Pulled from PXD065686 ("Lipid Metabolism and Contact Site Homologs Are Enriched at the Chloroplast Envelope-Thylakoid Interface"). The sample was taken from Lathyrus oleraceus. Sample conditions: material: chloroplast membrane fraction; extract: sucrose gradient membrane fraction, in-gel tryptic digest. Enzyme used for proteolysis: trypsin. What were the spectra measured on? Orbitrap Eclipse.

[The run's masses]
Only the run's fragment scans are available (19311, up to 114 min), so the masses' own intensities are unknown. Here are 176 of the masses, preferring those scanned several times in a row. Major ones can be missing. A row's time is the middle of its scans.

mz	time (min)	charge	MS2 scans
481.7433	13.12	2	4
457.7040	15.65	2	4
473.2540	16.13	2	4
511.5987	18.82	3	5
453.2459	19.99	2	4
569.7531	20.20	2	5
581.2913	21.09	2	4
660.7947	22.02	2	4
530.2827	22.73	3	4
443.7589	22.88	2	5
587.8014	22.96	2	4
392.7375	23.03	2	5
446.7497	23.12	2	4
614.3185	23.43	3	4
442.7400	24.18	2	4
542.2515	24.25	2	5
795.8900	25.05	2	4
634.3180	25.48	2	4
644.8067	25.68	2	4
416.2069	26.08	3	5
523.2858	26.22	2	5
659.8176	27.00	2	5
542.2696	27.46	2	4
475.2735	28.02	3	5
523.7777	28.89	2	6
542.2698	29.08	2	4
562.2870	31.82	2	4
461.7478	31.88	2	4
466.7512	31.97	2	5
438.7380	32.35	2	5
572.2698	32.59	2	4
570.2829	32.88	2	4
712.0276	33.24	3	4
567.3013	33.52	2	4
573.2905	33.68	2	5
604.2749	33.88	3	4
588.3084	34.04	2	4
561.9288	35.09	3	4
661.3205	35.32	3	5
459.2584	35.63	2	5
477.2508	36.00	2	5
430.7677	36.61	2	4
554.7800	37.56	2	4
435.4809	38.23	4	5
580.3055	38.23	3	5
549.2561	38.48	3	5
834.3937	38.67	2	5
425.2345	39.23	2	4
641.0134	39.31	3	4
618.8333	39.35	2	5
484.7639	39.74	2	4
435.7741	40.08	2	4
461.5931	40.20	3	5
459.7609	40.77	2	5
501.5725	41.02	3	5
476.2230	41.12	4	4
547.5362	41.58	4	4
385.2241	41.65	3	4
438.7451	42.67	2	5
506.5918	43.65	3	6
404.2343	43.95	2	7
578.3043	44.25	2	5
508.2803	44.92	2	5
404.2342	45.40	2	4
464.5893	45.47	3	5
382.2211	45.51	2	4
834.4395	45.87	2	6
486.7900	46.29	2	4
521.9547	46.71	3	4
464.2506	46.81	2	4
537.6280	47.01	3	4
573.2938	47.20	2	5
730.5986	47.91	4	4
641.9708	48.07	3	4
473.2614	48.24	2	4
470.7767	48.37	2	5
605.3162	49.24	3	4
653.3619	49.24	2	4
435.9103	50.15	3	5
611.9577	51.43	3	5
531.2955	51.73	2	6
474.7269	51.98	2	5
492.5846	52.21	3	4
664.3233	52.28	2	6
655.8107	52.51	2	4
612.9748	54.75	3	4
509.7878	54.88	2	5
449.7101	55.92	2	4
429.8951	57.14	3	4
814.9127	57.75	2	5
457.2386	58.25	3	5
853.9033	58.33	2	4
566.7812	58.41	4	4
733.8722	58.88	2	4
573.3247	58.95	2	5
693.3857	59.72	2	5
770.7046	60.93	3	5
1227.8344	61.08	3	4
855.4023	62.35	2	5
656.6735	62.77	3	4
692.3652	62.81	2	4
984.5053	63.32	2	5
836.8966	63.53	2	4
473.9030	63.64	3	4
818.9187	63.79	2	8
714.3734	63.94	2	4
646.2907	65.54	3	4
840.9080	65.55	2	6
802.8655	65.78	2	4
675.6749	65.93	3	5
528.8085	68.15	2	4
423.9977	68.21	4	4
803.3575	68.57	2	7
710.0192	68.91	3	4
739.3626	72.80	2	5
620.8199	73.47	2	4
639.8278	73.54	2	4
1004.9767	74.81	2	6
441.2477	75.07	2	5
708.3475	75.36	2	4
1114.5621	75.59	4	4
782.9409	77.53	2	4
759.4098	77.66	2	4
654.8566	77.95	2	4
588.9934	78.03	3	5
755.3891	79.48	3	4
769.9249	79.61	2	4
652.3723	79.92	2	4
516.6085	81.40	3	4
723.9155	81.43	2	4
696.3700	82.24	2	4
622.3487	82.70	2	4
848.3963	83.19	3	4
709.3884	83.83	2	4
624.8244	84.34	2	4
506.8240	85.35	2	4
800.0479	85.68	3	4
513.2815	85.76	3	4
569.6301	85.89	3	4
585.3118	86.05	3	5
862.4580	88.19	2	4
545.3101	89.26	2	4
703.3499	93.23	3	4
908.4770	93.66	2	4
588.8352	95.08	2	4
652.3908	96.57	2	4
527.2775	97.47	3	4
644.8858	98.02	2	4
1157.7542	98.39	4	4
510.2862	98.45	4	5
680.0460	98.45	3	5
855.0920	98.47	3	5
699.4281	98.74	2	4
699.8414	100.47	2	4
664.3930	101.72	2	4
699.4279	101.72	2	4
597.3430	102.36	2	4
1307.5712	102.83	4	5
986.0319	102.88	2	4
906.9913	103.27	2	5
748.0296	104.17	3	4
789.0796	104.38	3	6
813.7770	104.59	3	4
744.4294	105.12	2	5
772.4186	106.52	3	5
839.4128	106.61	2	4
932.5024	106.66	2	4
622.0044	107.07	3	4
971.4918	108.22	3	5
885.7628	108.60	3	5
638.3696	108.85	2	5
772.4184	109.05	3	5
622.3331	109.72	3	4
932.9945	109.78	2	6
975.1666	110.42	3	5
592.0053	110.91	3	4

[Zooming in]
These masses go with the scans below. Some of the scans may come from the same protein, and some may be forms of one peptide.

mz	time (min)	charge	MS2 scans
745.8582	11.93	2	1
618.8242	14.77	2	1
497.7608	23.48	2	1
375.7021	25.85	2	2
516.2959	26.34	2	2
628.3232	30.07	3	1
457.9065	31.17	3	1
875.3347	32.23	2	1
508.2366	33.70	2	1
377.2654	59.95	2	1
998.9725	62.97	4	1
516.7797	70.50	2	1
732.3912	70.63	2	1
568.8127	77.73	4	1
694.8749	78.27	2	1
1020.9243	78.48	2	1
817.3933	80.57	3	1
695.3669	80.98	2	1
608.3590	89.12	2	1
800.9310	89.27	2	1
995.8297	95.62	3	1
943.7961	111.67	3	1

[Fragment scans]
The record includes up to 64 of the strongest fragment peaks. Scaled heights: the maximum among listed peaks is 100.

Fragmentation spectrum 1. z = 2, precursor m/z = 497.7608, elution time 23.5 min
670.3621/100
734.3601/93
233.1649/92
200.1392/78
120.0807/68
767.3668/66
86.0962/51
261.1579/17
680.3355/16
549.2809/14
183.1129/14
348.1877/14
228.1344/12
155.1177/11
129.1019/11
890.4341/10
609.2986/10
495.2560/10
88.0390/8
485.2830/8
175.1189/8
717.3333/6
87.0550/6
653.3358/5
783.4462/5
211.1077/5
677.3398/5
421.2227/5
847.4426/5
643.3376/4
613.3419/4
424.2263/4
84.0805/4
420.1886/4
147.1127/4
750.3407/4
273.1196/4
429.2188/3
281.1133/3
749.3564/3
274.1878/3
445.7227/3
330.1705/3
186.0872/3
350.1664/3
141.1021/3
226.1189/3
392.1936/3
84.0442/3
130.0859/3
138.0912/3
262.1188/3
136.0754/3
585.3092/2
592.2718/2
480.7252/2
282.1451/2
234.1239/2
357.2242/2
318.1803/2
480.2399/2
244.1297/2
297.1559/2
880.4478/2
Labelled peaks: immonium Q-NH3 = 84.0442 | immonium L/I = 86.0962 | immonium F = 120.0807 | y1 = 175.1189 | int GQ = 186.0872 | a2 = 233.1649 | b2 = 261.1579 | y2 = 274.1878 | b3 = 318.1803 | y3-CH4SO = 357.2242 | y3 = 421.2227 | y7^2+ = 424.2263 | y4-CH4SO = 485.2830 | y4 = 549.2809 | y5-CH4SO = 613.3419 | y6-CH4SO = 670.3621 | y5 = 677.3398 | y6-NH3 = 717.3333 | y6 = 734.3601 | y7-CH4SO = 783.4462 | y7 = 847.4426
Proposed sequence: FIGQQM[Oxidation]VR
Confidence: very strong
Source protein: Homoserine kinase (KIW84_020019, A0A9D4Y642)
Likely interfering peptide: NLSANFSNK (2+, m/z 497.75): y1 = 147.1127 | b2 = 228.1344 | y3 = 348.1877 | y4 = 495.2560 | y5 = 609.2986 | y6 = 680.3355 | y7 = 767.3668 | y8 = 880.4478

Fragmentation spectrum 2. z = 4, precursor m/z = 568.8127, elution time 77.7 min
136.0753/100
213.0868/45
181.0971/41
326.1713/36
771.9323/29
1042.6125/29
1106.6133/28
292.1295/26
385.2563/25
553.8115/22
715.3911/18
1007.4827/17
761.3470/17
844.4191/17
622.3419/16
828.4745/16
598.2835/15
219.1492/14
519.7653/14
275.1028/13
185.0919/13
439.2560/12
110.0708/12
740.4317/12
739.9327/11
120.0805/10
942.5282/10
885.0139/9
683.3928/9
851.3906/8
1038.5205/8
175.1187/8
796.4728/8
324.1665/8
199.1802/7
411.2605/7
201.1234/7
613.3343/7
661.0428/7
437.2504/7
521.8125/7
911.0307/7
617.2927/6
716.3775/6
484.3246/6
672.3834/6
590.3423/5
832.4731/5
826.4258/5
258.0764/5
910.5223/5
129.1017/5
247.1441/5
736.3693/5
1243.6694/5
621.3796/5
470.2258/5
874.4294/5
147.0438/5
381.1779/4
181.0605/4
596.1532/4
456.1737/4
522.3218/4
Labelled peaks: immonium H = 110.0708 | immonium Y = 136.0753 | y1 = 175.1187 | int PD-CO = 185.0919 | int IS = 201.1234 | int PD = 213.0868 | b2-NH3 = 275.1028 | b2 = 292.1295 | int SVH = 324.1665 | int PDI = 326.1713 | y3 = 385.2563 | int ISVH = 437.2504 | int PDII = 439.2560 | y4 = 484.3246 | y9-CH4SO^2+ = 521.8125 | y9^2+ = 553.8115 | y15^3+ = 590.3423 | b5 = 617.2927 | y5 = 621.3796 | y10^2+ = 622.3419 | y17^3+ = 661.0428 | y12-CH4SO^2+ = 683.3928 | y12^2+ = 715.3911 | y13-CH4SO^2+ = 739.9327 | y13-CH4SO^2+ isotope = 740.4317 | y13^2+ = 771.9323 | y14-CH4SO^2+ = 796.4728 | b14^2+ = 826.4258 | y14^2+ = 828.4745 | y7-CH4SO = 832.4731 | y15^2+ = 885.0139 | y16^2+ = 942.5282 | y9-CH4SO = 1042.6125 | y9 = 1106.6133 | y10 = 1243.6694
Proposed sequence: YQPDIIISVHPLM[Oxidation]QHVPLR
Confidence: very strong
Source protein: monogalactosyldiacylglycerol synthase (KIW84_060695, A0A9D4W2X5)

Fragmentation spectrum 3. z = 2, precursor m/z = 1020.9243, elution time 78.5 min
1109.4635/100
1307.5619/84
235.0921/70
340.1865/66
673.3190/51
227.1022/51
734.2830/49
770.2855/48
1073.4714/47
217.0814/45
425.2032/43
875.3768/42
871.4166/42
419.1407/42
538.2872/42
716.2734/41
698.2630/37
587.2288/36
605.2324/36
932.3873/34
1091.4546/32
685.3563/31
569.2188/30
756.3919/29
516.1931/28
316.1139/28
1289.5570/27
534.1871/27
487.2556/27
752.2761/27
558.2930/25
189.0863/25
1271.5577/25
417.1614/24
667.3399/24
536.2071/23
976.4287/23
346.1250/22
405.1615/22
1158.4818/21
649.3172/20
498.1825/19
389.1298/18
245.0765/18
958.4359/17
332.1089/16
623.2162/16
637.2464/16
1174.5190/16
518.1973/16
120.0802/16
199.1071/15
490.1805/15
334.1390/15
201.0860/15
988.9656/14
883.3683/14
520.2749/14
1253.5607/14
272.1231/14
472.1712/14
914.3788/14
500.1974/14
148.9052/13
Labelled peaks: immonium F = 120.0802 | b2 = 189.0863 | int PT = 199.1071 | int EA = 201.0860 | y2-H2O = 217.0814 | int EP = 227.1022 | y2 = 235.0921 | int DE = 245.0765 | b3-H2O = 272.1231 | int DEA = 316.1139 | y3-H2O = 332.1089 | int FAD = 334.1390 | int PEI = 340.1865 | int TDE = 346.1250 | int ADSD = 389.1298 | b4 = 405.1615 | int TDEA = 417.1614 | y4-H2O = 419.1407 | int EPTP = 425.2032 | int PEIF = 487.2556 | b5-H2O = 516.1931 | int PTPEI = 538.2872 | int PEIFA = 558.2930 | b6-H2O = 587.2288 | y6 = 623.2162 | int PEIFAD = 673.3190 | int PTPEIF = 685.3563 | b7-H2O = 716.2734 | b7 = 734.2830 | y7-H2O = 752.2761 | y7 = 770.2855 | y8 = 883.3683 | b9-H2O = 914.3788 | b9 = 932.3873 | y10-H2O = 1091.4546 | y10 = 1109.4635 | b11 = 1158.4818 | b12-H2O = 1253.5607 | b12 = 1271.5577 | y12-H2O = 1289.5570 | y12 = 1307.5619
Proposed sequence: STTDEAEPTPEIFADSDTD
Confidence: very strong
Source protein: superoxide dismutase (KIW84_061360, A0A9D5A6Q2)

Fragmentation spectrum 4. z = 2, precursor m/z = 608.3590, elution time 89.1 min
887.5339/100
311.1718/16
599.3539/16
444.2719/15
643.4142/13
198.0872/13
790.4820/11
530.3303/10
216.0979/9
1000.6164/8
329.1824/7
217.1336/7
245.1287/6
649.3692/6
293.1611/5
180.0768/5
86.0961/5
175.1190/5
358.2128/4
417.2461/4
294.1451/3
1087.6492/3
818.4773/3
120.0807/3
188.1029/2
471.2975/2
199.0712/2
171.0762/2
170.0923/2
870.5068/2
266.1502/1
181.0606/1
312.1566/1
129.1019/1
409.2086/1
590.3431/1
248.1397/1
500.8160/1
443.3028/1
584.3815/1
Labelled peaks: immonium L/I = 86.0961 | immonium F = 120.0807 | y1 = 175.1190 | a2 = 188.1029 | b2-H2O = 198.0872 | b2-NH3 = 199.0712 | b2 = 216.0979 | int PF-CO = 217.1336 | int PF = 245.1287 | b3-H2O = 311.1718 | b3-NH3 = 312.1566 | b3 = 329.1824 | int IPF = 358.2128 | b4-NH3 = 409.2086 | y3 = 417.2461 | y7^2+ = 444.2719 | int IPFI = 471.2975 | y8^2+ = 500.8160 | y4 = 530.3303 | int PFIIL = 584.3815 | precursor-H2O^2+ = 599.3539 | y5 = 643.4142 | y6 = 790.4820 | y7-NH3 = 870.5068 | y7 = 887.5339 | y8 = 1000.6164 | y9 = 1087.6492
Proposed sequence: QSIPFIILER
Confidence: very strong
Source protein: indole-3-pyruvate monooxygenase (KIW84_031067, A0A9D5AZU3)

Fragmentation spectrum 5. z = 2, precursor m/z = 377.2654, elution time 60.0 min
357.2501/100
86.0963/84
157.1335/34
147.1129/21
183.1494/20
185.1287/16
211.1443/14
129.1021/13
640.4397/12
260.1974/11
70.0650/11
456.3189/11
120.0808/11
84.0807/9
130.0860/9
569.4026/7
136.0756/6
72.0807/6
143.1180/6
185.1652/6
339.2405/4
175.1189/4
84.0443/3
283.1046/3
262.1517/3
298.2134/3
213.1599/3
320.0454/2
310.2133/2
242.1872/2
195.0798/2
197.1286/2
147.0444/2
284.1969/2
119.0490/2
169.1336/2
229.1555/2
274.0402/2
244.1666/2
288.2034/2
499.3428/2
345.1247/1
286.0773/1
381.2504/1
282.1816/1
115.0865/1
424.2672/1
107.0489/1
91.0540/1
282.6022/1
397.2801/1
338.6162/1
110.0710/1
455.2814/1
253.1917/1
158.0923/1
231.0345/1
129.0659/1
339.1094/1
Labelled peaks: immonium P = 70.0650 | immonium V = 72.0807 | immonium K-NH3 = 84.0807 | immonium L/I = 86.0963 | y1-H2O = 129.1021 | y1-NH3 = 130.0860 | y1 = 147.1129 | a2 = 157.1335 | int VP-CO = 169.1336 | int PL-CO = 183.1494 | b2 = 185.1287 | int LV-CO = 185.1652 | int VP = 197.1286 | int PL = 211.1443 | int LV = 213.1599 | y2-H2O = 242.1872 | y2 = 260.1974 | int ALV = 284.1969 | b3 = 298.2134 | int LVP = 310.2133 | y3-H2O = 339.2405 | y3 = 357.2501 | int ALVP = 381.2504 | b4 = 397.2801 | y4 = 456.3189 | y5 = 569.4026 | y6 = 640.4397
Proposed sequence: LALVPLK
Confidence: strong
Source protein: Protein clt1 (KIW84_055285, A0A9D4X082)

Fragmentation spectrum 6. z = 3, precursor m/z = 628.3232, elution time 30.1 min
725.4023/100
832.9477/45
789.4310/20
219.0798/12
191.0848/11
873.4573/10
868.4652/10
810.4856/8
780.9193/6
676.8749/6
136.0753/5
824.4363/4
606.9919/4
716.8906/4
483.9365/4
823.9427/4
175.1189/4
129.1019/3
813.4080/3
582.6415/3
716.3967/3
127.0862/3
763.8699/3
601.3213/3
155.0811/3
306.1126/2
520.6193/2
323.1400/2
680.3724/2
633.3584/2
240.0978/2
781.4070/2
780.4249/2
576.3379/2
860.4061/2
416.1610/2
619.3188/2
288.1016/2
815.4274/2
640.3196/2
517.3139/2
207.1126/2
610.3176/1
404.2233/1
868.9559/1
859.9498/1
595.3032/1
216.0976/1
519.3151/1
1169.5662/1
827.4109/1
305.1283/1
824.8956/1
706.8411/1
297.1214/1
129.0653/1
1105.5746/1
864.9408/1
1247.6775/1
Labelled peaks: b2-CH4SO = 155.0811 | y1 = 175.1189 | a2 = 191.0848 | int SQ = 216.0976 | b2 = 219.0798 | b3-H2O = 288.1016 | b3 = 306.1126 | b4-H2O = 416.1610 | y9^2+ = 519.3151 | y10^2+ = 576.3379 | precursor-CH4SO^3+ = 606.9919 | y11^2+ = 633.3584 | int PSNNAR = 640.3196 | y12^2+ = 676.8749 | y13-H2O^2+ = 716.3967 | y13-NH3^2+ = 716.8906 | y13^2+ = 725.4023 | y14-H2O^2+ = 780.4249 | y14-NH3^2+ = 780.9193 | y14^2+ = 789.4310 | y7 = 810.4856 | y15-H2O^2+ = 823.9427 | y15-NH3^2+ = 824.4363 | y15^2+ = 832.9477 | y16-NH3^2+ = 859.9498 | y16^2+ = 868.4652
Proposed sequence: M[Oxidation]ASQPSNNARPPTVQIR
Confidence: very strong
Source protein: GTP-binding protein yptm2 (KIW84_042313, A0A9D4XCN5)

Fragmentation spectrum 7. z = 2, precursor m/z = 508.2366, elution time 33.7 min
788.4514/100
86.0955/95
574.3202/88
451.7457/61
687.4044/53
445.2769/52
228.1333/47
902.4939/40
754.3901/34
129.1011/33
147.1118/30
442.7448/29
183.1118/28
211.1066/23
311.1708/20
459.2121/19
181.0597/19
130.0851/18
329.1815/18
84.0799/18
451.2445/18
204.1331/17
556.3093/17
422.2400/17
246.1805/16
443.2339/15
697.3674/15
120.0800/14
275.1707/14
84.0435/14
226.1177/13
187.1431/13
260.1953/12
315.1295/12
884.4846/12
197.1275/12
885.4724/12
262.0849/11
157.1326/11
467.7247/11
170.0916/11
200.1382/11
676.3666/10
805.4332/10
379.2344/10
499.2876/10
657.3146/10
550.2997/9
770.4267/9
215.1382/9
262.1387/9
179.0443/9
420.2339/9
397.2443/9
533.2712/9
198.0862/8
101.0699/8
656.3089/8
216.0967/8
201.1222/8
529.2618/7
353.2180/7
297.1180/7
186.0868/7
Labelled peaks: immonium Q-NH3 = 84.0435 | immonium K-NH3 = 84.0799 | immonium Q = 101.0699 | immonium F = 120.0800 | y1-H2O = 129.1011 | y1-NH3 = 130.0851 | y1 = 147.1118 | b2-CH4SO = 198.0862 | y2 = 204.1331 | b2 = 262.0849 | y3 = 275.1707 | y4 = 422.2400 | y5-NH3 = 533.2712 | y5 = 550.2997 | y6 = 697.3674 | y7 = 754.3901
Proposed sequence: NM[Oxidation]GFQFAGK
Confidence: strong
Source protein: Mechanosensitive ion channel protein 2, chloroplastic-like (KIW84_022986, A0A9D4YHN9)

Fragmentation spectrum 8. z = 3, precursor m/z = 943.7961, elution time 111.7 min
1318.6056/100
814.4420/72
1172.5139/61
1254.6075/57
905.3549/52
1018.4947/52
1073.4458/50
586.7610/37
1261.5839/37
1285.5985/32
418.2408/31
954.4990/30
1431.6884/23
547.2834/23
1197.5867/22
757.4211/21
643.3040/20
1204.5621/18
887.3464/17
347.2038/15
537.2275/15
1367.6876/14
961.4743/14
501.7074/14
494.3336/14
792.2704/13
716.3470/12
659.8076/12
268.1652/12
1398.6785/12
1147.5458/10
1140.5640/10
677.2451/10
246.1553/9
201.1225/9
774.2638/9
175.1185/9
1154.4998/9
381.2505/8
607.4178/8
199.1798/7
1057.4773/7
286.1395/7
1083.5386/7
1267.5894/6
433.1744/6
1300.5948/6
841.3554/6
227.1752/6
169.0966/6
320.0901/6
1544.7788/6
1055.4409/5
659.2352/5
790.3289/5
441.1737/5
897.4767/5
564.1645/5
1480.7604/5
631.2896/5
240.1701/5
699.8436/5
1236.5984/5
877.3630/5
Labelled peaks: int PA = 169.0966 | y1 = 175.1185 | int LL-CO = 199.1798 | a2 = 201.1225 | int LL = 227.1752 | y2 = 246.1553 | int PAV = 268.1652 | b3 = 286.1395 | int GM[Oxidation]D = 320.0901 | y3 = 347.2038 | int LPAV = 381.2505 | y4 = 418.2408 | b4 = 433.1744 | int PAVLL = 494.3336 | y5 = 547.2834 | int PAVLLI = 607.4178 | y13^2+ = 631.2896 | b6-H2O = 659.2352 | y14^2+ = 659.8076 | b6 = 677.2451 | y15^2+ = 716.3470 | y7 = 757.4211 | b7-H2O = 774.2638 | b7 = 792.2704 | y8 = 814.4420 | b8-CH4SO = 841.3554 | a8 = 877.3630 | b8-H2O = 887.3464 | y9-CH4SO = 897.4767 | b8 = 905.3549 | y20-NH3^2+ = 954.4990 | y9 = 961.4743 | y10 = 1018.4947 | b10-H2O = 1055.4409 | b10 = 1073.4458 | y11-CH4SO = 1083.5386 | y12-CH4SO = 1140.5640 | y11 = 1147.5458 | b11-H2O = 1154.4998 | b11 = 1172.5139 | y13-CH4SO = 1197.5867 | y12 = 1204.5621 | y14-CH4SO = 1254.6075 | y13 = 1261.5839 | b12-H2O = 1267.5894 | b12 = 1285.5985 | y14-H2O = 1300.5948 | y14 = 1318.6056 | y15-CH4SO = 1367.6876 | b13 = 1398.6785 | y15 = 1431.6884 | y16 = 1544.7788
Proposed sequence: DLGM[Oxidation]DEDLPAVLLIGGGEGM[Oxidation]GPIEATAR
Confidence: very strong
Source protein: monogalactosyldiacylglycerol synthase (KIW84_060695, A0A9D4W2X5)

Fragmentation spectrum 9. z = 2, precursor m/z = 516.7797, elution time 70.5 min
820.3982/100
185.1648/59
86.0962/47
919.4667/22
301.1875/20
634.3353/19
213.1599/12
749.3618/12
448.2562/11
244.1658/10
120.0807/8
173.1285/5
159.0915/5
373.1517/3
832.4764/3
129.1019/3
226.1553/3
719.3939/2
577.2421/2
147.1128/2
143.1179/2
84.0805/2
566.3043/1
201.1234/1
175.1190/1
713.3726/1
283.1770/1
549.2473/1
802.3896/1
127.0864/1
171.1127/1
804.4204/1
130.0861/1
Labelled peaks: immonium K-NH3 = 84.0805 | immonium L/I = 86.0962 | immonium F = 120.0807 | y1-H2O = 129.1019 | y1-NH3 = 130.0861 | int VA-CO = 143.1179 | y1 = 147.1128 | immonium W = 159.0915 | int VA = 171.1127 | a2 = 185.1648 | b2 = 213.1599 | y2-H2O = 226.1553 | y2 = 244.1658 | y3-H2O = 283.1770 | y3 = 301.1875 | int ADW = 373.1517 | y4 = 448.2562 | y5 = 634.3353 | y6 = 749.3618 | y7-H2O = 802.3896 | y7 = 820.3982 | y8 = 919.4667
Proposed sequence: IVADWFGPK
Confidence: very strong
Source protein: monogalactosyldiacylglycerol synthase (KIW84_060695, A0A9D4W2X5)

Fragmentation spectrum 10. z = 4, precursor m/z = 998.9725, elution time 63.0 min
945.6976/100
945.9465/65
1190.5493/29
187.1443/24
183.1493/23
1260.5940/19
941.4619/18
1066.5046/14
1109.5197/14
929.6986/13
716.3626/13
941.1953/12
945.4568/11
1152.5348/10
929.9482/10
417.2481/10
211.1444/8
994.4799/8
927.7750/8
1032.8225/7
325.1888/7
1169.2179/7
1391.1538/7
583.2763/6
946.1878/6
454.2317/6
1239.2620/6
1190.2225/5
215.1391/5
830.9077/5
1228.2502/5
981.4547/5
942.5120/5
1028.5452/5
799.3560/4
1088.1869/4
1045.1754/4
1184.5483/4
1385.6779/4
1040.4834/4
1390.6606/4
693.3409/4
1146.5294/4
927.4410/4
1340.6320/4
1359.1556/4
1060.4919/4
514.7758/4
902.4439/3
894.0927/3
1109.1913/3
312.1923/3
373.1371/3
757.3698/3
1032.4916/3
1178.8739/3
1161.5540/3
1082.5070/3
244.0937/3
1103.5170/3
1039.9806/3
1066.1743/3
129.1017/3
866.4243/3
Labelled peaks: y1-H2O = 129.1017 | a2 = 187.1443 | b2 = 215.1391 | b3 = 312.1923 | int PIN = 325.1888 | int NEE = 373.1371 | y4 = 417.2481 | int PINE = 454.2317 | y10^2+ = 514.7758 | int PINEE = 583.2763 | y14^2+ = 693.3409 | y7 = 716.3626 | y15^2+ = 757.3698 | y16^2+ = 830.9077 | y17^2+ = 866.4243 | y26^3+ = 927.4410 | y26^3+ isotope = 927.7750 | precursor-H2O^4+ = 994.4799 | y10 = 1028.5452 | y29^3+ = 1032.4916 | y29^3+ isotope = 1032.8225 | y20^2+ = 1039.9806 | y20^2+ isotope = 1040.4834 | y30^3+ = 1066.1743 | y31^3+ = 1109.1913 | y22-NH3^2+ = 1152.5348 | y33^3+ = 1190.2225 | y14 = 1385.6779 | y26^2+ = 1390.6606 | y26^2+ isotope = 1391.1538
Proposed sequence: TLPINEETDTVTTQENKEM[Oxidation]AAFQGGNESPKPSDGNVK
Confidence: strong
Source protein: Mechanosensitive ion channel protein 2, chloroplastic-like (KIW84_022986, A0A9D4YHN9)

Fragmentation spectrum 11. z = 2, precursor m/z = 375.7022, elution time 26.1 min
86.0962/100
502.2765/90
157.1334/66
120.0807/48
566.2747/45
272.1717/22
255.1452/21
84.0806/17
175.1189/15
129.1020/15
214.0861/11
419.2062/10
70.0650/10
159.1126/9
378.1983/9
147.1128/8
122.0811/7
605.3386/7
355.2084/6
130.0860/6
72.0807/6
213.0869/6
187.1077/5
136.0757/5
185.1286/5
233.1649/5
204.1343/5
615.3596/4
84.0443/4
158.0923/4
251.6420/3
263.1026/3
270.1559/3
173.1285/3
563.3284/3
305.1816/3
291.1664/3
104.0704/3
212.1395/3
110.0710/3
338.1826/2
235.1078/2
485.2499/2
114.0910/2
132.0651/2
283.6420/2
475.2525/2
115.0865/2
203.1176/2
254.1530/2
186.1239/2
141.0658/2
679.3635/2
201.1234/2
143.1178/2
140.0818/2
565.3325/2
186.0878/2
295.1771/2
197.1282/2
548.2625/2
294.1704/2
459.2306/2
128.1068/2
Labelled peaks: no assignments
Proposed sequence: unknown

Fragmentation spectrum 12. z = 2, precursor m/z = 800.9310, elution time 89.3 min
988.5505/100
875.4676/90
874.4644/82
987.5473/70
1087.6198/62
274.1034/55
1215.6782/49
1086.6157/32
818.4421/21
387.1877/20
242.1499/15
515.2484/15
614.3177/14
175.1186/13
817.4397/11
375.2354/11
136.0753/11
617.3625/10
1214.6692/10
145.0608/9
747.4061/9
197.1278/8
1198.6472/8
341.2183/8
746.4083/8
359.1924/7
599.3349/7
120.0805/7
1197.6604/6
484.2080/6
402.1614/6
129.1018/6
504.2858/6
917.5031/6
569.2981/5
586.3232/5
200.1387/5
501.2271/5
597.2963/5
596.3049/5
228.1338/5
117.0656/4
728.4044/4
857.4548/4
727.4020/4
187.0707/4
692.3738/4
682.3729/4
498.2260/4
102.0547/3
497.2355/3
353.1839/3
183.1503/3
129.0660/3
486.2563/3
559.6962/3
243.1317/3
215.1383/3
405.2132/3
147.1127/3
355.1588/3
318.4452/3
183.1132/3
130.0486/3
Labelled peaks: immonium E = 102.0547 | a2 = 117.0656 | int GA = 129.0660 | b2 = 145.0608 | y1 = 175.1186 | int GE = 187.0707 | int QV-CO = 200.1387 | int EI-CO = 215.1383 | int QV = 228.1338 | int IQ = 242.1499 | int EI = 243.1317 | b3 = 274.1034 | int IQV = 341.2183 | a4 = 359.1924 | y3 = 375.2354 | b4 = 387.1877 | b5-H2O = 497.2355 | b5-NH3 = 498.2260 | b5 = 515.2484 | a6 = 586.3232 | b6-H2O = 596.3049 | y11-NH3^2+ = 599.3349 | b6 = 614.3177 | y5 = 617.3625 | b7 = 727.4020 | y6 = 746.4083 | y7 = 817.4397 | y8 = 874.4644 | y8 isotope = 875.4676 | y9 = 987.5473 | y10 = 1086.6157 | y11-NH3 = 1197.6604 | y11 = 1214.6692
Proposed sequence: SGEIQVLGAEIESIR
Confidence: very strong
Source protein: indole-3-pyruvate monooxygenase (KIW84_031067, A0A9D5AZU3)

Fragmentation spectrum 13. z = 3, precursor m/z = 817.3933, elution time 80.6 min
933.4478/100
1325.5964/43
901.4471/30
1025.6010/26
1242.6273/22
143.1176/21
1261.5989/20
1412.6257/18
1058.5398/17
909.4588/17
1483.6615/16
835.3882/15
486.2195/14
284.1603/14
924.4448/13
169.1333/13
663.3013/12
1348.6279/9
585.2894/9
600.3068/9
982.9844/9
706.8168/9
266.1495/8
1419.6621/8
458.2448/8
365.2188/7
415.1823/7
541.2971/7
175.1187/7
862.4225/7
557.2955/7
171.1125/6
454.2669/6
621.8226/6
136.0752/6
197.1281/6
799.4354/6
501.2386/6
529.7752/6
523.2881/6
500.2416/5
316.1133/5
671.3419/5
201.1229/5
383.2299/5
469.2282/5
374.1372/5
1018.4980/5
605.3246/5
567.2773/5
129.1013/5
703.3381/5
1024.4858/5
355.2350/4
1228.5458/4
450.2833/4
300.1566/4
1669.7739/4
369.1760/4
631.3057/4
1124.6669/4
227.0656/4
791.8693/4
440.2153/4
Labelled peaks: a2 = 143.1176 | int VP-CO = 169.1333 | b2 = 171.1125 | y1 = 175.1187 | int VP = 197.1281 | int PVS-H2O = 266.1495 | int PVS = 284.1603 | b3 = 300.1566 | int EDA = 316.1133 | int VPVS = 383.2299 | b4 = 415.1823 | y3 = 450.2833 | int PVSVA = 454.2669 | b5 = 486.2195 | int PVSVAS = 541.2971 | a6 = 557.2955 | b6-H2O = 567.2773 | b6 = 585.2894 | y11-CH4SO^2+ = 631.3057 | y11^2+ = 663.3013 | y12^2+ = 706.8168 | y14^2+ = 791.8693 | y15^2+ = 835.3882 | y17-CH4SO^2+ = 901.4471 | y7 = 909.4588 | y17-H2O^2+ = 924.4448 | y17^2+ = 933.4478 | y18^2+ = 982.9844 | y19^2+ = 1018.4980 | y8 = 1024.4858 | y10 = 1228.5458 | y11-CH4SO = 1261.5989 | y11 = 1325.5964 | y12-CH4SO = 1348.6279 | y12 = 1412.6257 | y13-CH4SO = 1419.6621 | y13 = 1483.6615 | y15 = 1669.7739
Proposed sequence: GLEDAVPVSVASPGM[Oxidation]DGSWEFKR
Confidence: very strong
Source protein: GST C-terminal domain-containing protein (KIW84_061748, A0A9D4W6N9)

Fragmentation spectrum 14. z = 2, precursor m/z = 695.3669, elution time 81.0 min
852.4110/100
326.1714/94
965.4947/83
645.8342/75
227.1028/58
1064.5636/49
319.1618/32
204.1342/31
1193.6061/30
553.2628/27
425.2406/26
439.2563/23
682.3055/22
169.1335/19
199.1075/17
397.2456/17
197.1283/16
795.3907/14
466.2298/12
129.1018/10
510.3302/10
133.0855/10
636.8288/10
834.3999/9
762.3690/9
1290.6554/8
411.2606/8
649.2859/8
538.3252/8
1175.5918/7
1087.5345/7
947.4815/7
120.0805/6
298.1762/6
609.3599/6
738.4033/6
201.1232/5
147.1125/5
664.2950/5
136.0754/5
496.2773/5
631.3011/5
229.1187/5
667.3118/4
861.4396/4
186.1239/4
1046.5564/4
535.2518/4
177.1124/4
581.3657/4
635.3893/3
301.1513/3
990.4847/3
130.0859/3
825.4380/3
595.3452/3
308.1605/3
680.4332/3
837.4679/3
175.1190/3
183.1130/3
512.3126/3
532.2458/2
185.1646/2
Labelled peaks: immonium F = 120.0805 | y1-H2O = 129.1018 | y1-NH3 = 130.0859 | y1 = 147.1125 | a2 = 169.1335 | y2-H2O = 186.1239 | b2 = 197.1283 | int PE-CO = 199.1075 | int EV-CO = 201.1232 | y2 = 204.1342 | int PE = 227.1028 | int EV = 229.1187 | a3 = 298.1762 | y3-H2O = 301.1513 | b3-H2O = 308.1605 | y3 = 319.1618 | b3 = 326.1714 | a4 = 397.2456 | b4 = 425.2406 | int PEVL = 439.2563 | y4 = 466.2298 | int PEVLG = 496.2773 | a5 = 510.3302 | y5-H2O = 535.2518 | b5 = 538.3252 | y5 = 553.2628 | b6 = 595.3452 | int PEVLGL = 609.3599 | y12-H2O^2+ = 636.8288 | y12^2+ = 645.8342 | y6-H2O = 664.2950 | y6 = 682.3055 | y7 = 795.3907 | y8-H2O = 834.3999 | b8 = 837.4679 | y8 = 852.4110 | y9-H2O = 947.4815 | y9 = 965.4947 | y10-H2O = 1046.5564 | y10 = 1064.5636 | y11-H2O = 1175.5918 | y11 = 1193.6061 | y12 = 1290.6554
Proposed sequence: VPEVLGLESFN[Deamidated]GK
Confidence: very strong
Source protein: indole-3-pyruvate monooxygenase (KIW84_031067, A0A9D5AZU3)

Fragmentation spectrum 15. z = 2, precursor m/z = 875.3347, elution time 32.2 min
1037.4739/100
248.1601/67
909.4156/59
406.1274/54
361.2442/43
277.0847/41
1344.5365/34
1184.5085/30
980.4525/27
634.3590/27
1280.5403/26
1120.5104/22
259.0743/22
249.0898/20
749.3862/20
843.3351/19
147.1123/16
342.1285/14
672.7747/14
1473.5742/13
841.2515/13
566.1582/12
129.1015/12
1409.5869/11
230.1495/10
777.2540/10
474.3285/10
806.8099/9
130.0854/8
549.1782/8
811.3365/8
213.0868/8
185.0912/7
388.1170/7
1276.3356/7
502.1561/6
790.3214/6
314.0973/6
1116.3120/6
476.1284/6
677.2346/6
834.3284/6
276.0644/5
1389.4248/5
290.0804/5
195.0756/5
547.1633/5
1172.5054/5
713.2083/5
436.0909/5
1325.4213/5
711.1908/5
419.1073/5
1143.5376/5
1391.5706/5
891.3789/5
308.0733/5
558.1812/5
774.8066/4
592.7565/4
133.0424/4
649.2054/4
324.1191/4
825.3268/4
Labelled peaks: y1-H2O = 129.1015 | y1-NH3 = 130.0854 | immonium C(cam) = 133.0424 | y1 = 147.1123 | b2-CH4SO = 213.0868 | y2-H2O = 230.1495 | y2 = 248.1601 | a2 = 249.0898 | b2-H2O = 259.0743 | int C[Carbamidomethyl]D = 276.0644 | b2 = 277.0847 | int EC[Carbamidomethyl] = 290.0804 | int C[Carbamidomethyl]M[Oxidation] = 308.0733 | b3-CH4SO = 342.1285 | y3 = 361.2442 | b3-H2O = 388.1170 | b3 = 406.1274 | y4 = 474.3285 | b4-CH4SO = 502.1561 | int C[Carbamidomethyl]DC[Carbamidomethyl]I = 549.1782 | b4 = 566.1582 | y10^2+ = 592.7565 | y5 = 634.3590 | y11^2+ = 672.7747 | y6 = 749.3862 | b7-CH4SO = 777.2540 | b7 = 841.2515 | precursor-CH4SO^2+ = 843.3351 | y7 = 909.4156 | y8 = 980.4525 | y9 = 1037.4739 | b9 = 1116.3120 | y10-CH4SO = 1120.5104 | y10 = 1184.5085 | b10 = 1276.3356 | y11-CH4SO = 1280.5403 | b11-CH4SO = 1325.4213 | y11 = 1344.5365 | b11 = 1389.4248 | y12-CH4SO = 1409.5869 | y12 = 1473.5742
Proposed sequence: M[Oxidation]EEC[Carbamidomethyl]M[Oxidation]GAC[Carbamidomethyl]DC[Carbamidomethyl]IITK
Confidence: very strong
Source protein: monogalactosyldiacylglycerol synthase (KIW84_060695, A0A9D4W2X5)

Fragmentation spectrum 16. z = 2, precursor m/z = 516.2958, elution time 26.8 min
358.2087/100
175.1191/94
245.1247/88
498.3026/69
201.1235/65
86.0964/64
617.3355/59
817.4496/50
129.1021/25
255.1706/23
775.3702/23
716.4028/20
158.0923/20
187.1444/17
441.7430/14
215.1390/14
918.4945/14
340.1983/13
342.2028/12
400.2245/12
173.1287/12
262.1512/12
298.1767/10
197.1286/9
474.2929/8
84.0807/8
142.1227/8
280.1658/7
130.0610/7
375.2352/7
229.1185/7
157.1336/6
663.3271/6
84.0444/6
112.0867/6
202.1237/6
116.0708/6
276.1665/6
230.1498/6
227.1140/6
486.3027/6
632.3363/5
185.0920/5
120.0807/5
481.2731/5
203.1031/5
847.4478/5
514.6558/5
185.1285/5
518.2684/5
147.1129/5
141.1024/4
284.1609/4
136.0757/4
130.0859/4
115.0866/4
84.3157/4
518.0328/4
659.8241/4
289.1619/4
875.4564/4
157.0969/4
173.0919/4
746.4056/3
Labelled peaks: immonium L/I = 86.0964 | immonium R-NH3 = 112.0867 | y1-NH3 = 158.0923 | y1 = 175.1191 | a2 = 187.1444 | b2-H2O = 197.1286 | b2 = 215.1390 | y2 = 289.1619 | b3-H2O = 298.1767 | y7-H2O^2+ = 400.2245 | y5 = 617.3355 | y6 = 716.4028 | y7 = 817.4496 | y8 = 918.4945
Proposed sequence: LTTVTNINR
Confidence: strong
Source protein: leucine--tRNA ligase (KIW84_040150, A0A9D5APC4)

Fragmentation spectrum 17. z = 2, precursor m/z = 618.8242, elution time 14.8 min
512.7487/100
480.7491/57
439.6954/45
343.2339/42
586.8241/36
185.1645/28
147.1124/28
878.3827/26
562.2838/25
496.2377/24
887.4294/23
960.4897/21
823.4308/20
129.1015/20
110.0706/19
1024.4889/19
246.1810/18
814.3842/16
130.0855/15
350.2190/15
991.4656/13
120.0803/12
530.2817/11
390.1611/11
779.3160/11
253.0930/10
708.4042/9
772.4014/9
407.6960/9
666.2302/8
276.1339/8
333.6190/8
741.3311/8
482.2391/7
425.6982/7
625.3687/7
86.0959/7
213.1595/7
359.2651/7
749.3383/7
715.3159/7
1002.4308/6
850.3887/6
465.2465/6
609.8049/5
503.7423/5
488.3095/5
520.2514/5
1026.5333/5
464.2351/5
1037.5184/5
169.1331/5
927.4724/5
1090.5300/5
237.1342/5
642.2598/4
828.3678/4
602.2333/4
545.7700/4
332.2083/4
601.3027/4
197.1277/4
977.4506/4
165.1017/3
Labelled peaks: immonium L/I = 86.0959 | immonium H = 110.0706 | y1-H2O = 129.1015 | y1-NH3 = 130.0855 | y1 = 147.1124 | a2 = 185.1645 | b2 = 213.1595 | int VH = 237.1342 | y2 = 246.1810 | int HD = 253.0930 | b3-H2O = 332.2083 | b3 = 350.2190 | y3 = 359.2651 | b7^2+ = 439.6954 | b4 = 465.2465 | y8-CH4SO^2+ = 480.7491 | y4 = 488.3095 | b8^2+ = 496.2377 | y8-H2O^2+ = 503.7423 | y8^2+ = 512.7487 | y9-CH4SO^2+ = 530.2817 | b9^2+ = 545.7700 | y9^2+ = 562.2838 | precursor-CH4SO^2+ = 586.8241 | y5 = 625.3687 | y6-CH4SO = 708.4042 | b6 = 749.3383 | y6 = 772.4014 | b7-CH4SO = 814.3842 | y7-CH4SO = 823.4308 | a7 = 850.3887 | b7 = 878.3827 | y7 = 887.4294 | b8-CH4SO = 927.4724 | y8-CH4SO = 960.4897 | b8 = 991.4656 | y8 = 1024.4889 | b9-CH4SO = 1026.5333 | b9 = 1090.5300
Proposed sequence: IVHDM[Oxidation]HELVK
Confidence: very strong
Source protein: monogalactosyldiacylglycerol synthase (KIW84_060695, A0A9D4W2X5)

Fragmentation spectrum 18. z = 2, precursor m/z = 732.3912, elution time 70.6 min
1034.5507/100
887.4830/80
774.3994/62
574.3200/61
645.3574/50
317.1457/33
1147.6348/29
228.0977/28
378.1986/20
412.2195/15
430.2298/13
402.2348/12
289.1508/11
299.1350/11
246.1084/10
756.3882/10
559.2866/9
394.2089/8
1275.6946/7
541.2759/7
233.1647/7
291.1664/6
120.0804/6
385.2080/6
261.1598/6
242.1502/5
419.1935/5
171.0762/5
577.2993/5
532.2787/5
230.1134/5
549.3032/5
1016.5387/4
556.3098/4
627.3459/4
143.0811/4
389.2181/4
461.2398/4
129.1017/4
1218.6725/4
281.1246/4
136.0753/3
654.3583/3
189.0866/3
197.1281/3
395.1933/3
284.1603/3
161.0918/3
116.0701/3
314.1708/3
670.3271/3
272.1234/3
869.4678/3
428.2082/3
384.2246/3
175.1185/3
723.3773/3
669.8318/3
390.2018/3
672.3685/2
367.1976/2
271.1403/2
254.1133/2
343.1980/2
Labelled peaks: immonium F = 120.0804 | y1-H2O = 129.1017 | a2 = 161.0918 | b2-H2O = 171.0762 | b2 = 189.0866 | int PV = 197.1281 | b3-H2O = 228.0977 | int TGA = 230.1134 | int LF-CO = 233.1647 | int GAL = 242.1502 | b3 = 246.1084 | int LF = 261.1598 | int PVS = 284.1603 | a4 = 289.1508 | y3 = 291.1664 | b4-H2O = 299.1350 | int LEA = 314.1708 | b4 = 317.1457 | int TGAL = 343.1980 | y4 = 378.1986 | int GALF = 389.2181 | int FLE = 390.2018 | a5 = 402.2348 | b5-H2O = 412.2195 | b5 = 430.2298 | int FLEA = 461.2398 | a6 = 549.3032 | y6-H2O = 556.3098 | b6-H2O = 559.2866 | y6 = 574.3200 | b6 = 577.2993 | y7-H2O = 627.3459 | y7 = 645.3574 | b7-H2O = 672.3685 | y8-H2O = 756.3882 | y8 = 774.3994 | y9-H2O = 869.4678 | y9 = 887.4830 | y10-H2O = 1016.5387 | y10 = 1034.5507 | y11 = 1147.6348 | y12 = 1218.6725 | y13 = 1275.6946
Proposed sequence: STGALFLEAPVSGSK
Confidence: very strong
Source protein: Glyoxylate/succinic semialdehyde reductase 2 (KIW84_058050, A0A9D4X7U7)

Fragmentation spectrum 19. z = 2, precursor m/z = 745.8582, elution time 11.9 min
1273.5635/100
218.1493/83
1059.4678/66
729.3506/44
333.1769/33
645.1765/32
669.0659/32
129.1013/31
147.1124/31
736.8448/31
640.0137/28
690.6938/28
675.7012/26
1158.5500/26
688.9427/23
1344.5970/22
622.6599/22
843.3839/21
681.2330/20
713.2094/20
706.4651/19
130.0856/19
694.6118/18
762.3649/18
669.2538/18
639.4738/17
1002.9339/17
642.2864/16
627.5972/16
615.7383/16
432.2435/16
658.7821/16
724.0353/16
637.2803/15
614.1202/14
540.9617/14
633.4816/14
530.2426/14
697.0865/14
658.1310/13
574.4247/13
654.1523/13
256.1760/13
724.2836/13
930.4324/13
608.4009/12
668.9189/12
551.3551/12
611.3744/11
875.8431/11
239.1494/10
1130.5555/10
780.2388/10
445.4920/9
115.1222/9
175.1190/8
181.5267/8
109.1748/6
Labelled peaks: y1-H2O = 129.1013 | y1-NH3 = 130.0856 | y1 = 147.1124 | y2 = 218.1493 | b2-NH3 = 239.1494 | b2 = 256.1760 | y3 = 333.1769 | y4 = 432.2435 | b9^2+ = 530.2426 | b11^2+ = 637.2803 | b6 = 729.3506 | precursor-H2O^2+ = 736.8448 | y7 = 762.3649 | b8 = 930.4324 | b9 = 1059.4678 | b11 = 1273.5635 | b12 = 1344.5970
Proposed sequence: VRETQDNSEVDAK
Confidence: very strong
Source protein: Mechanosensitive ion channel protein 2, chloroplastic-like (KIW84_022986, A0A9D4YHN9)

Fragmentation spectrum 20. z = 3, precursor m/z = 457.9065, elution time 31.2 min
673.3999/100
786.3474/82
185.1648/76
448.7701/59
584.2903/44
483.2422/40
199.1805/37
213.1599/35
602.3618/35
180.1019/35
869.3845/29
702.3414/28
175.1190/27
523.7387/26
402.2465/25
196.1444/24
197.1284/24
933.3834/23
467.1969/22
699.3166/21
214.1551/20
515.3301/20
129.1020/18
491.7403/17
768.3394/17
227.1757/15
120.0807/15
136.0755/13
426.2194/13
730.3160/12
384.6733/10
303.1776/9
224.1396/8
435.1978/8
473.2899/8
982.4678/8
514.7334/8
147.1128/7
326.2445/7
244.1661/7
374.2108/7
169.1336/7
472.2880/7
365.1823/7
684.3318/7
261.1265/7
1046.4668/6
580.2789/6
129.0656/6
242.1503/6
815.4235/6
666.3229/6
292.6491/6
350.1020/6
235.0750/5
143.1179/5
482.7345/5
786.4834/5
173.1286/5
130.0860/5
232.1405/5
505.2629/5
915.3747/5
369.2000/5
Labelled peaks: y1 = 175.1190 | a2 = 185.1648 | int LI-CO = 199.1805 | b2 = 213.1599 | int LI = 227.1757 | int M[Oxidation]S = 235.0750 | int LM[Oxidation] = 261.1265 | y6^2+ = 292.6491 | b3 = 326.2445 | int M[Oxidation]SD = 350.1020 | y3 = 369.2000 | int ILM[Oxidation] = 374.2108 | y8-H2O^2+ = 384.6733 | y4 = 426.2194 | y9-CH4SO^2+ = 435.1978 | y9^2+ = 467.1969 | y5 = 483.2422 | y10-CH4SO^2+ = 491.7403 | y10-H2O^2+ = 514.7334 | y10^2+ = 523.7387 | y11^2+ = 580.2789 | y6 = 584.2903 | b6 = 673.3999 | y7 = 699.3166 | y8-H2O = 768.3394 | y8 = 786.3474 | y9-CH4SO = 869.3845 | y9-H2O = 915.3747 | y9 = 933.3834 | y10-CH4SO = 982.4678 | y10 = 1046.4668
Proposed sequence: VLILM[Oxidation]SDTGGGHR
Confidence: very strong
Source protein: monogalactosyldiacylglycerol synthase (KIW84_060695, A0A9D4W2X5)
Likely interfering peptide: QIASLVQR (2+, m/z 457.77): b2 = 242.1503 | y2 = 303.1776 | y3 = 402.2465 | y4 = 515.3301 | y5 = 602.3618 | y7 = 786.4834

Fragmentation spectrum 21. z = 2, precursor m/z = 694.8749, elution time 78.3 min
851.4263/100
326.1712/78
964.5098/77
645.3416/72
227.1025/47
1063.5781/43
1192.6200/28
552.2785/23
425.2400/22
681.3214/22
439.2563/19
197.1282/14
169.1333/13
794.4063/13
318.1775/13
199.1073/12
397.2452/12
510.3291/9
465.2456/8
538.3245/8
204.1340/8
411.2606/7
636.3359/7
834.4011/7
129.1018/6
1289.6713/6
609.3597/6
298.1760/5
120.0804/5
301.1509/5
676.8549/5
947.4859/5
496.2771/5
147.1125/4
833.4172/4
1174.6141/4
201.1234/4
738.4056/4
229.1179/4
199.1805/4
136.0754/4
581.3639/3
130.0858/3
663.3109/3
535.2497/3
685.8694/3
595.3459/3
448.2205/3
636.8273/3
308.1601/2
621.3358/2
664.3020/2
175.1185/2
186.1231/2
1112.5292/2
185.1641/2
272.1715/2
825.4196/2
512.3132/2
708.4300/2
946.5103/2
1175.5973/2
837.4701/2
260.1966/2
Against scan 14, this peptide measures about 0.98 Da lighter. Shared peaks include scan 14's b2, b3, b4, b5, b6, b8, y1 and y2. Shifted by that mass: scan 14's y3 to 318.1775, y4 to 465.2456, y5 to 552.2785, y6 to 681.3214, y7 to 794.4063.
Labelled peaks: immonium F = 120.0804 | y1-H2O = 129.1018 | y1-NH3 = 130.0858 | y1 = 147.1125 | a2 = 169.1333 | y2-H2O = 186.1231 | b2 = 197.1282 | int PE-CO = 199.1073 | int EV-CO = 201.1234 | y2 = 204.1340 | int PE = 227.1025 | int EV = 229.1179 | a3 = 298.1760 | y3-NH3 = 301.1509 | b3-H2O = 308.1601 | y3 = 318.1775 | b3 = 326.1712 | a4 = 397.2452 | b4 = 425.2400 | int PEVL = 439.2563 | y4-NH3 = 448.2205 | y4 = 465.2456 | int PEVLG = 496.2771 | a5 = 510.3291 | y5-NH3 = 535.2497 | b5 = 538.3245 | y5 = 552.2785 | b6 = 595.3459 | int PEVLGL = 609.3597 | y12-H2O^2+ = 636.3359 | y12-NH3^2+ = 636.8273 | y12^2+ = 645.3416 | y6-H2O = 663.3109 | y6 = 681.3214 | precursor-H2O^2+ = 685.8694 | b7 = 708.4300 | y7 = 794.4063 | y8-H2O = 833.4172 | y8-NH3 = 834.4011 | b8 = 837.4701 | y8 = 851.4263 | y9-NH3 = 947.4859 | y9 = 964.5098 | y10 = 1063.5781 | y11-H2O = 1174.6141 | y11-NH3 = 1175.5973 | y11 = 1192.6200 | y12 = 1289.6713
Proposed sequence: VPEVLGLESFNGK
Confidence: very strong
Source protein: indole-3-pyruvate monooxygenase (KIW84_031067, A0A9D5AZU3)

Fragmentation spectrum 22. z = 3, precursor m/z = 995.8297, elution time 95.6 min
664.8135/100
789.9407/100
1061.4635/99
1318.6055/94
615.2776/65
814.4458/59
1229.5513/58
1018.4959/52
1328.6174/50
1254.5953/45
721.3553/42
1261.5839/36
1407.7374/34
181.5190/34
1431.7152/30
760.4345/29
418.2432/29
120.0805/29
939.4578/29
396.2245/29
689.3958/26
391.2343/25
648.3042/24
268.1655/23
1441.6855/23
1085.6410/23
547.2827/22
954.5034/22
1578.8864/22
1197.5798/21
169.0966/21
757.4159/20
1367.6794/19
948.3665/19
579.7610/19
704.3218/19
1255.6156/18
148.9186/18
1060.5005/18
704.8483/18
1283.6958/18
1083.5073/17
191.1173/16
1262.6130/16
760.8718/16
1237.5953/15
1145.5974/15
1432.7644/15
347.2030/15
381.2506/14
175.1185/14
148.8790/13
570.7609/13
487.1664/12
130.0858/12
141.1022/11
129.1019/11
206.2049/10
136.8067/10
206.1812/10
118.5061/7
Compared with scan 8, the neutral mass is about 156.10 Da heavier. Shared peaks include scan 8's y4, y5, y7, y8, y10, y13, y14 and y15. Shifted by that mass: that scan's b7 to 948.3665 (b8 here), b8 to 1061.4635 (b9 here), b10 to 1229.5513 (b11 here), b11 to 1328.6174 (b12 here), b12 to 1441.6855 (b13 here).
Labelled peaks: int PA-CO = 141.1022 | int PA = 169.0966 | y1 = 175.1185 | int PAV = 268.1655 | y3 = 347.2030 | int LPAV = 381.2506 | y4 = 418.2432 | y5 = 547.2827 | b10-H2O^2+ = 570.7609 | b10^2+ = 579.7610 | b11^2+ = 615.2776 | b12^2+ = 664.8135 | b13^2+ = 721.3553 | y7 = 757.4159 | y8 = 814.4458 | b8 = 948.3665 | y20-NH3^2+ = 954.5034 | y10 = 1018.4959 | b9 = 1061.4635 | y13-CH4SO = 1197.5798 | b11 = 1229.5513 | y13 = 1261.5839 | y14 = 1318.6055 | b12 = 1328.6174 | y15 = 1431.7152 | b13 = 1441.6855
Proposed sequence: RDLGM[Oxidation]DEDLPAVLLIGGGEGM[Oxidation]GPIEATAR
Confidence: very strong
Source protein: monogalactosyldiacylglycerol synthase (KIW84_060695, A0A9D4W2X5)

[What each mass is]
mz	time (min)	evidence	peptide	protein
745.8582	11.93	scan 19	VRETQDNSEVDAK	Mechanosensitive ion channel protein 2, chloroplastic-like (A0A9D4YHN9)
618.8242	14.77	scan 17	IVHDM[Oxidation]HELVK	monogalactosyldiacylglycerol synthase (A0A9D4W2X5)
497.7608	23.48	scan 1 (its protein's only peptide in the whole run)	FIGQQM[Oxidation]VR	Homoserine kinase (A0A9D4Y642) (rests on one peptide)
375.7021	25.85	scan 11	not assigned	-
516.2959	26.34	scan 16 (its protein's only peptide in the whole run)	LTTVTNINR	leucine--tRNA ligase (A0A9D5APC4) (rests on one peptide)
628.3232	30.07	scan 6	M[Oxidation]ASQPSNNARPPTVQIR	GTP-binding protein yptm2 (A0A9D4XCN5)
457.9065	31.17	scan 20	VLILM[Oxidation]SDTGGGHR	monogalactosyldiacylglycerol synthase (A0A9D4W2X5)
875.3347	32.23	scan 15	M[Oxidation]EEC[Carbamidomethyl]M[Oxidation]GAC[Carbamidomethyl]DC[Carbamidomethyl]IITK	monogalactosyldiacylglycerol synthase (A0A9D4W2X5)
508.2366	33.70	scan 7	NM[Oxidation]GFQFAGK	Mechanosensitive ion channel protein 2, chloroplastic-like (A0A9D4YHN9)
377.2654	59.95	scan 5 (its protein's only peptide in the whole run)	LALVPLK	Protein clt1 (A0A9D4X082) (rests on one peptide)
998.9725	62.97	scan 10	TLPINEETDTVTTQENKEM[Oxidation]AAFQGGNESPKPSDGNVK	Mechanosensitive ion channel protein 2, chloroplastic-like (A0A9D4YHN9)
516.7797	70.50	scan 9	IVADWFGPK	monogalactosyldiacylglycerol synthase (A0A9D4W2X5)
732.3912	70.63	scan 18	STGALFLEAPVSGSK	Glyoxylate/succinic semialdehyde reductase 2 (A0A9D4X7U7)
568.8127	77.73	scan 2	YQPDIIISVHPLM[Oxidation]QHVPLR	monogalactosyldiacylglycerol synthase (A0A9D4W2X5)
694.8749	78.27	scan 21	VPEVLGLESFNGK	indole-3-pyruvate monooxygenase (A0A9D5AZU3)
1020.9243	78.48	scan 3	STTDEAEPTPEIFADSDTD	superoxide dismutase (A0A9D5A6Q2)
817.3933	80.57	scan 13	GLEDAVPVSVASPGM[Oxidation]DGSWEFKR	GST C-terminal domain-containing protein (A0A9D4W6N9)
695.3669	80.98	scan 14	VPEVLGLESFN[Deamidated]GK	indole-3-pyruvate monooxygenase (A0A9D5AZU3)
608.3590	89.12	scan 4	QSIPFIILER	indole-3-pyruvate monooxygenase (A0A9D5AZU3)
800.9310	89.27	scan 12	SGEIQVLGAEIESIR	indole-3-pyruvate monooxygenase (A0A9D5AZU3)
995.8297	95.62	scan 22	RDLGM[Oxidation]DEDLPAVLLIGGGEGM[Oxidation]GPIEATAR	monogalactosyldiacylglycerol synthase (A0A9D4W2X5)
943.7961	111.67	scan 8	DLGM[Oxidation]DEDLPAVLLIGGGEGM[Oxidation]GPIEATAR	monogalactosyldiacylglycerol synthase (A0A9D4W2X5)

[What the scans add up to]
- Scans 2, 8, 9, 15, 17, 20 and 22: 7 peptides of monogalactosyldiacylglycerol synthase (KIW84_060695, A0A9D4W2X5). These scans cover residues 146-158, 244-262, 341-369, 417-430, 481-489 and 512-521 of its 533 residues.
- Scans 4, 12, 14 and 21: 3 peptides of indole-3-pyruvate monooxygenase (KIW84_031067, A0A9D5AZU3). These scans cover residues 37-46, 156-168 and 290-304 of its 396 residues.
- Scans 7, 10 and 19: 3 peptides of Mechanosensitive ion channel protein 2, chloroplastic-like (KIW84_022986, A0A9D4YHN9). These scans cover residues 234-242, 537-549 and 678-714 of its 714 residues.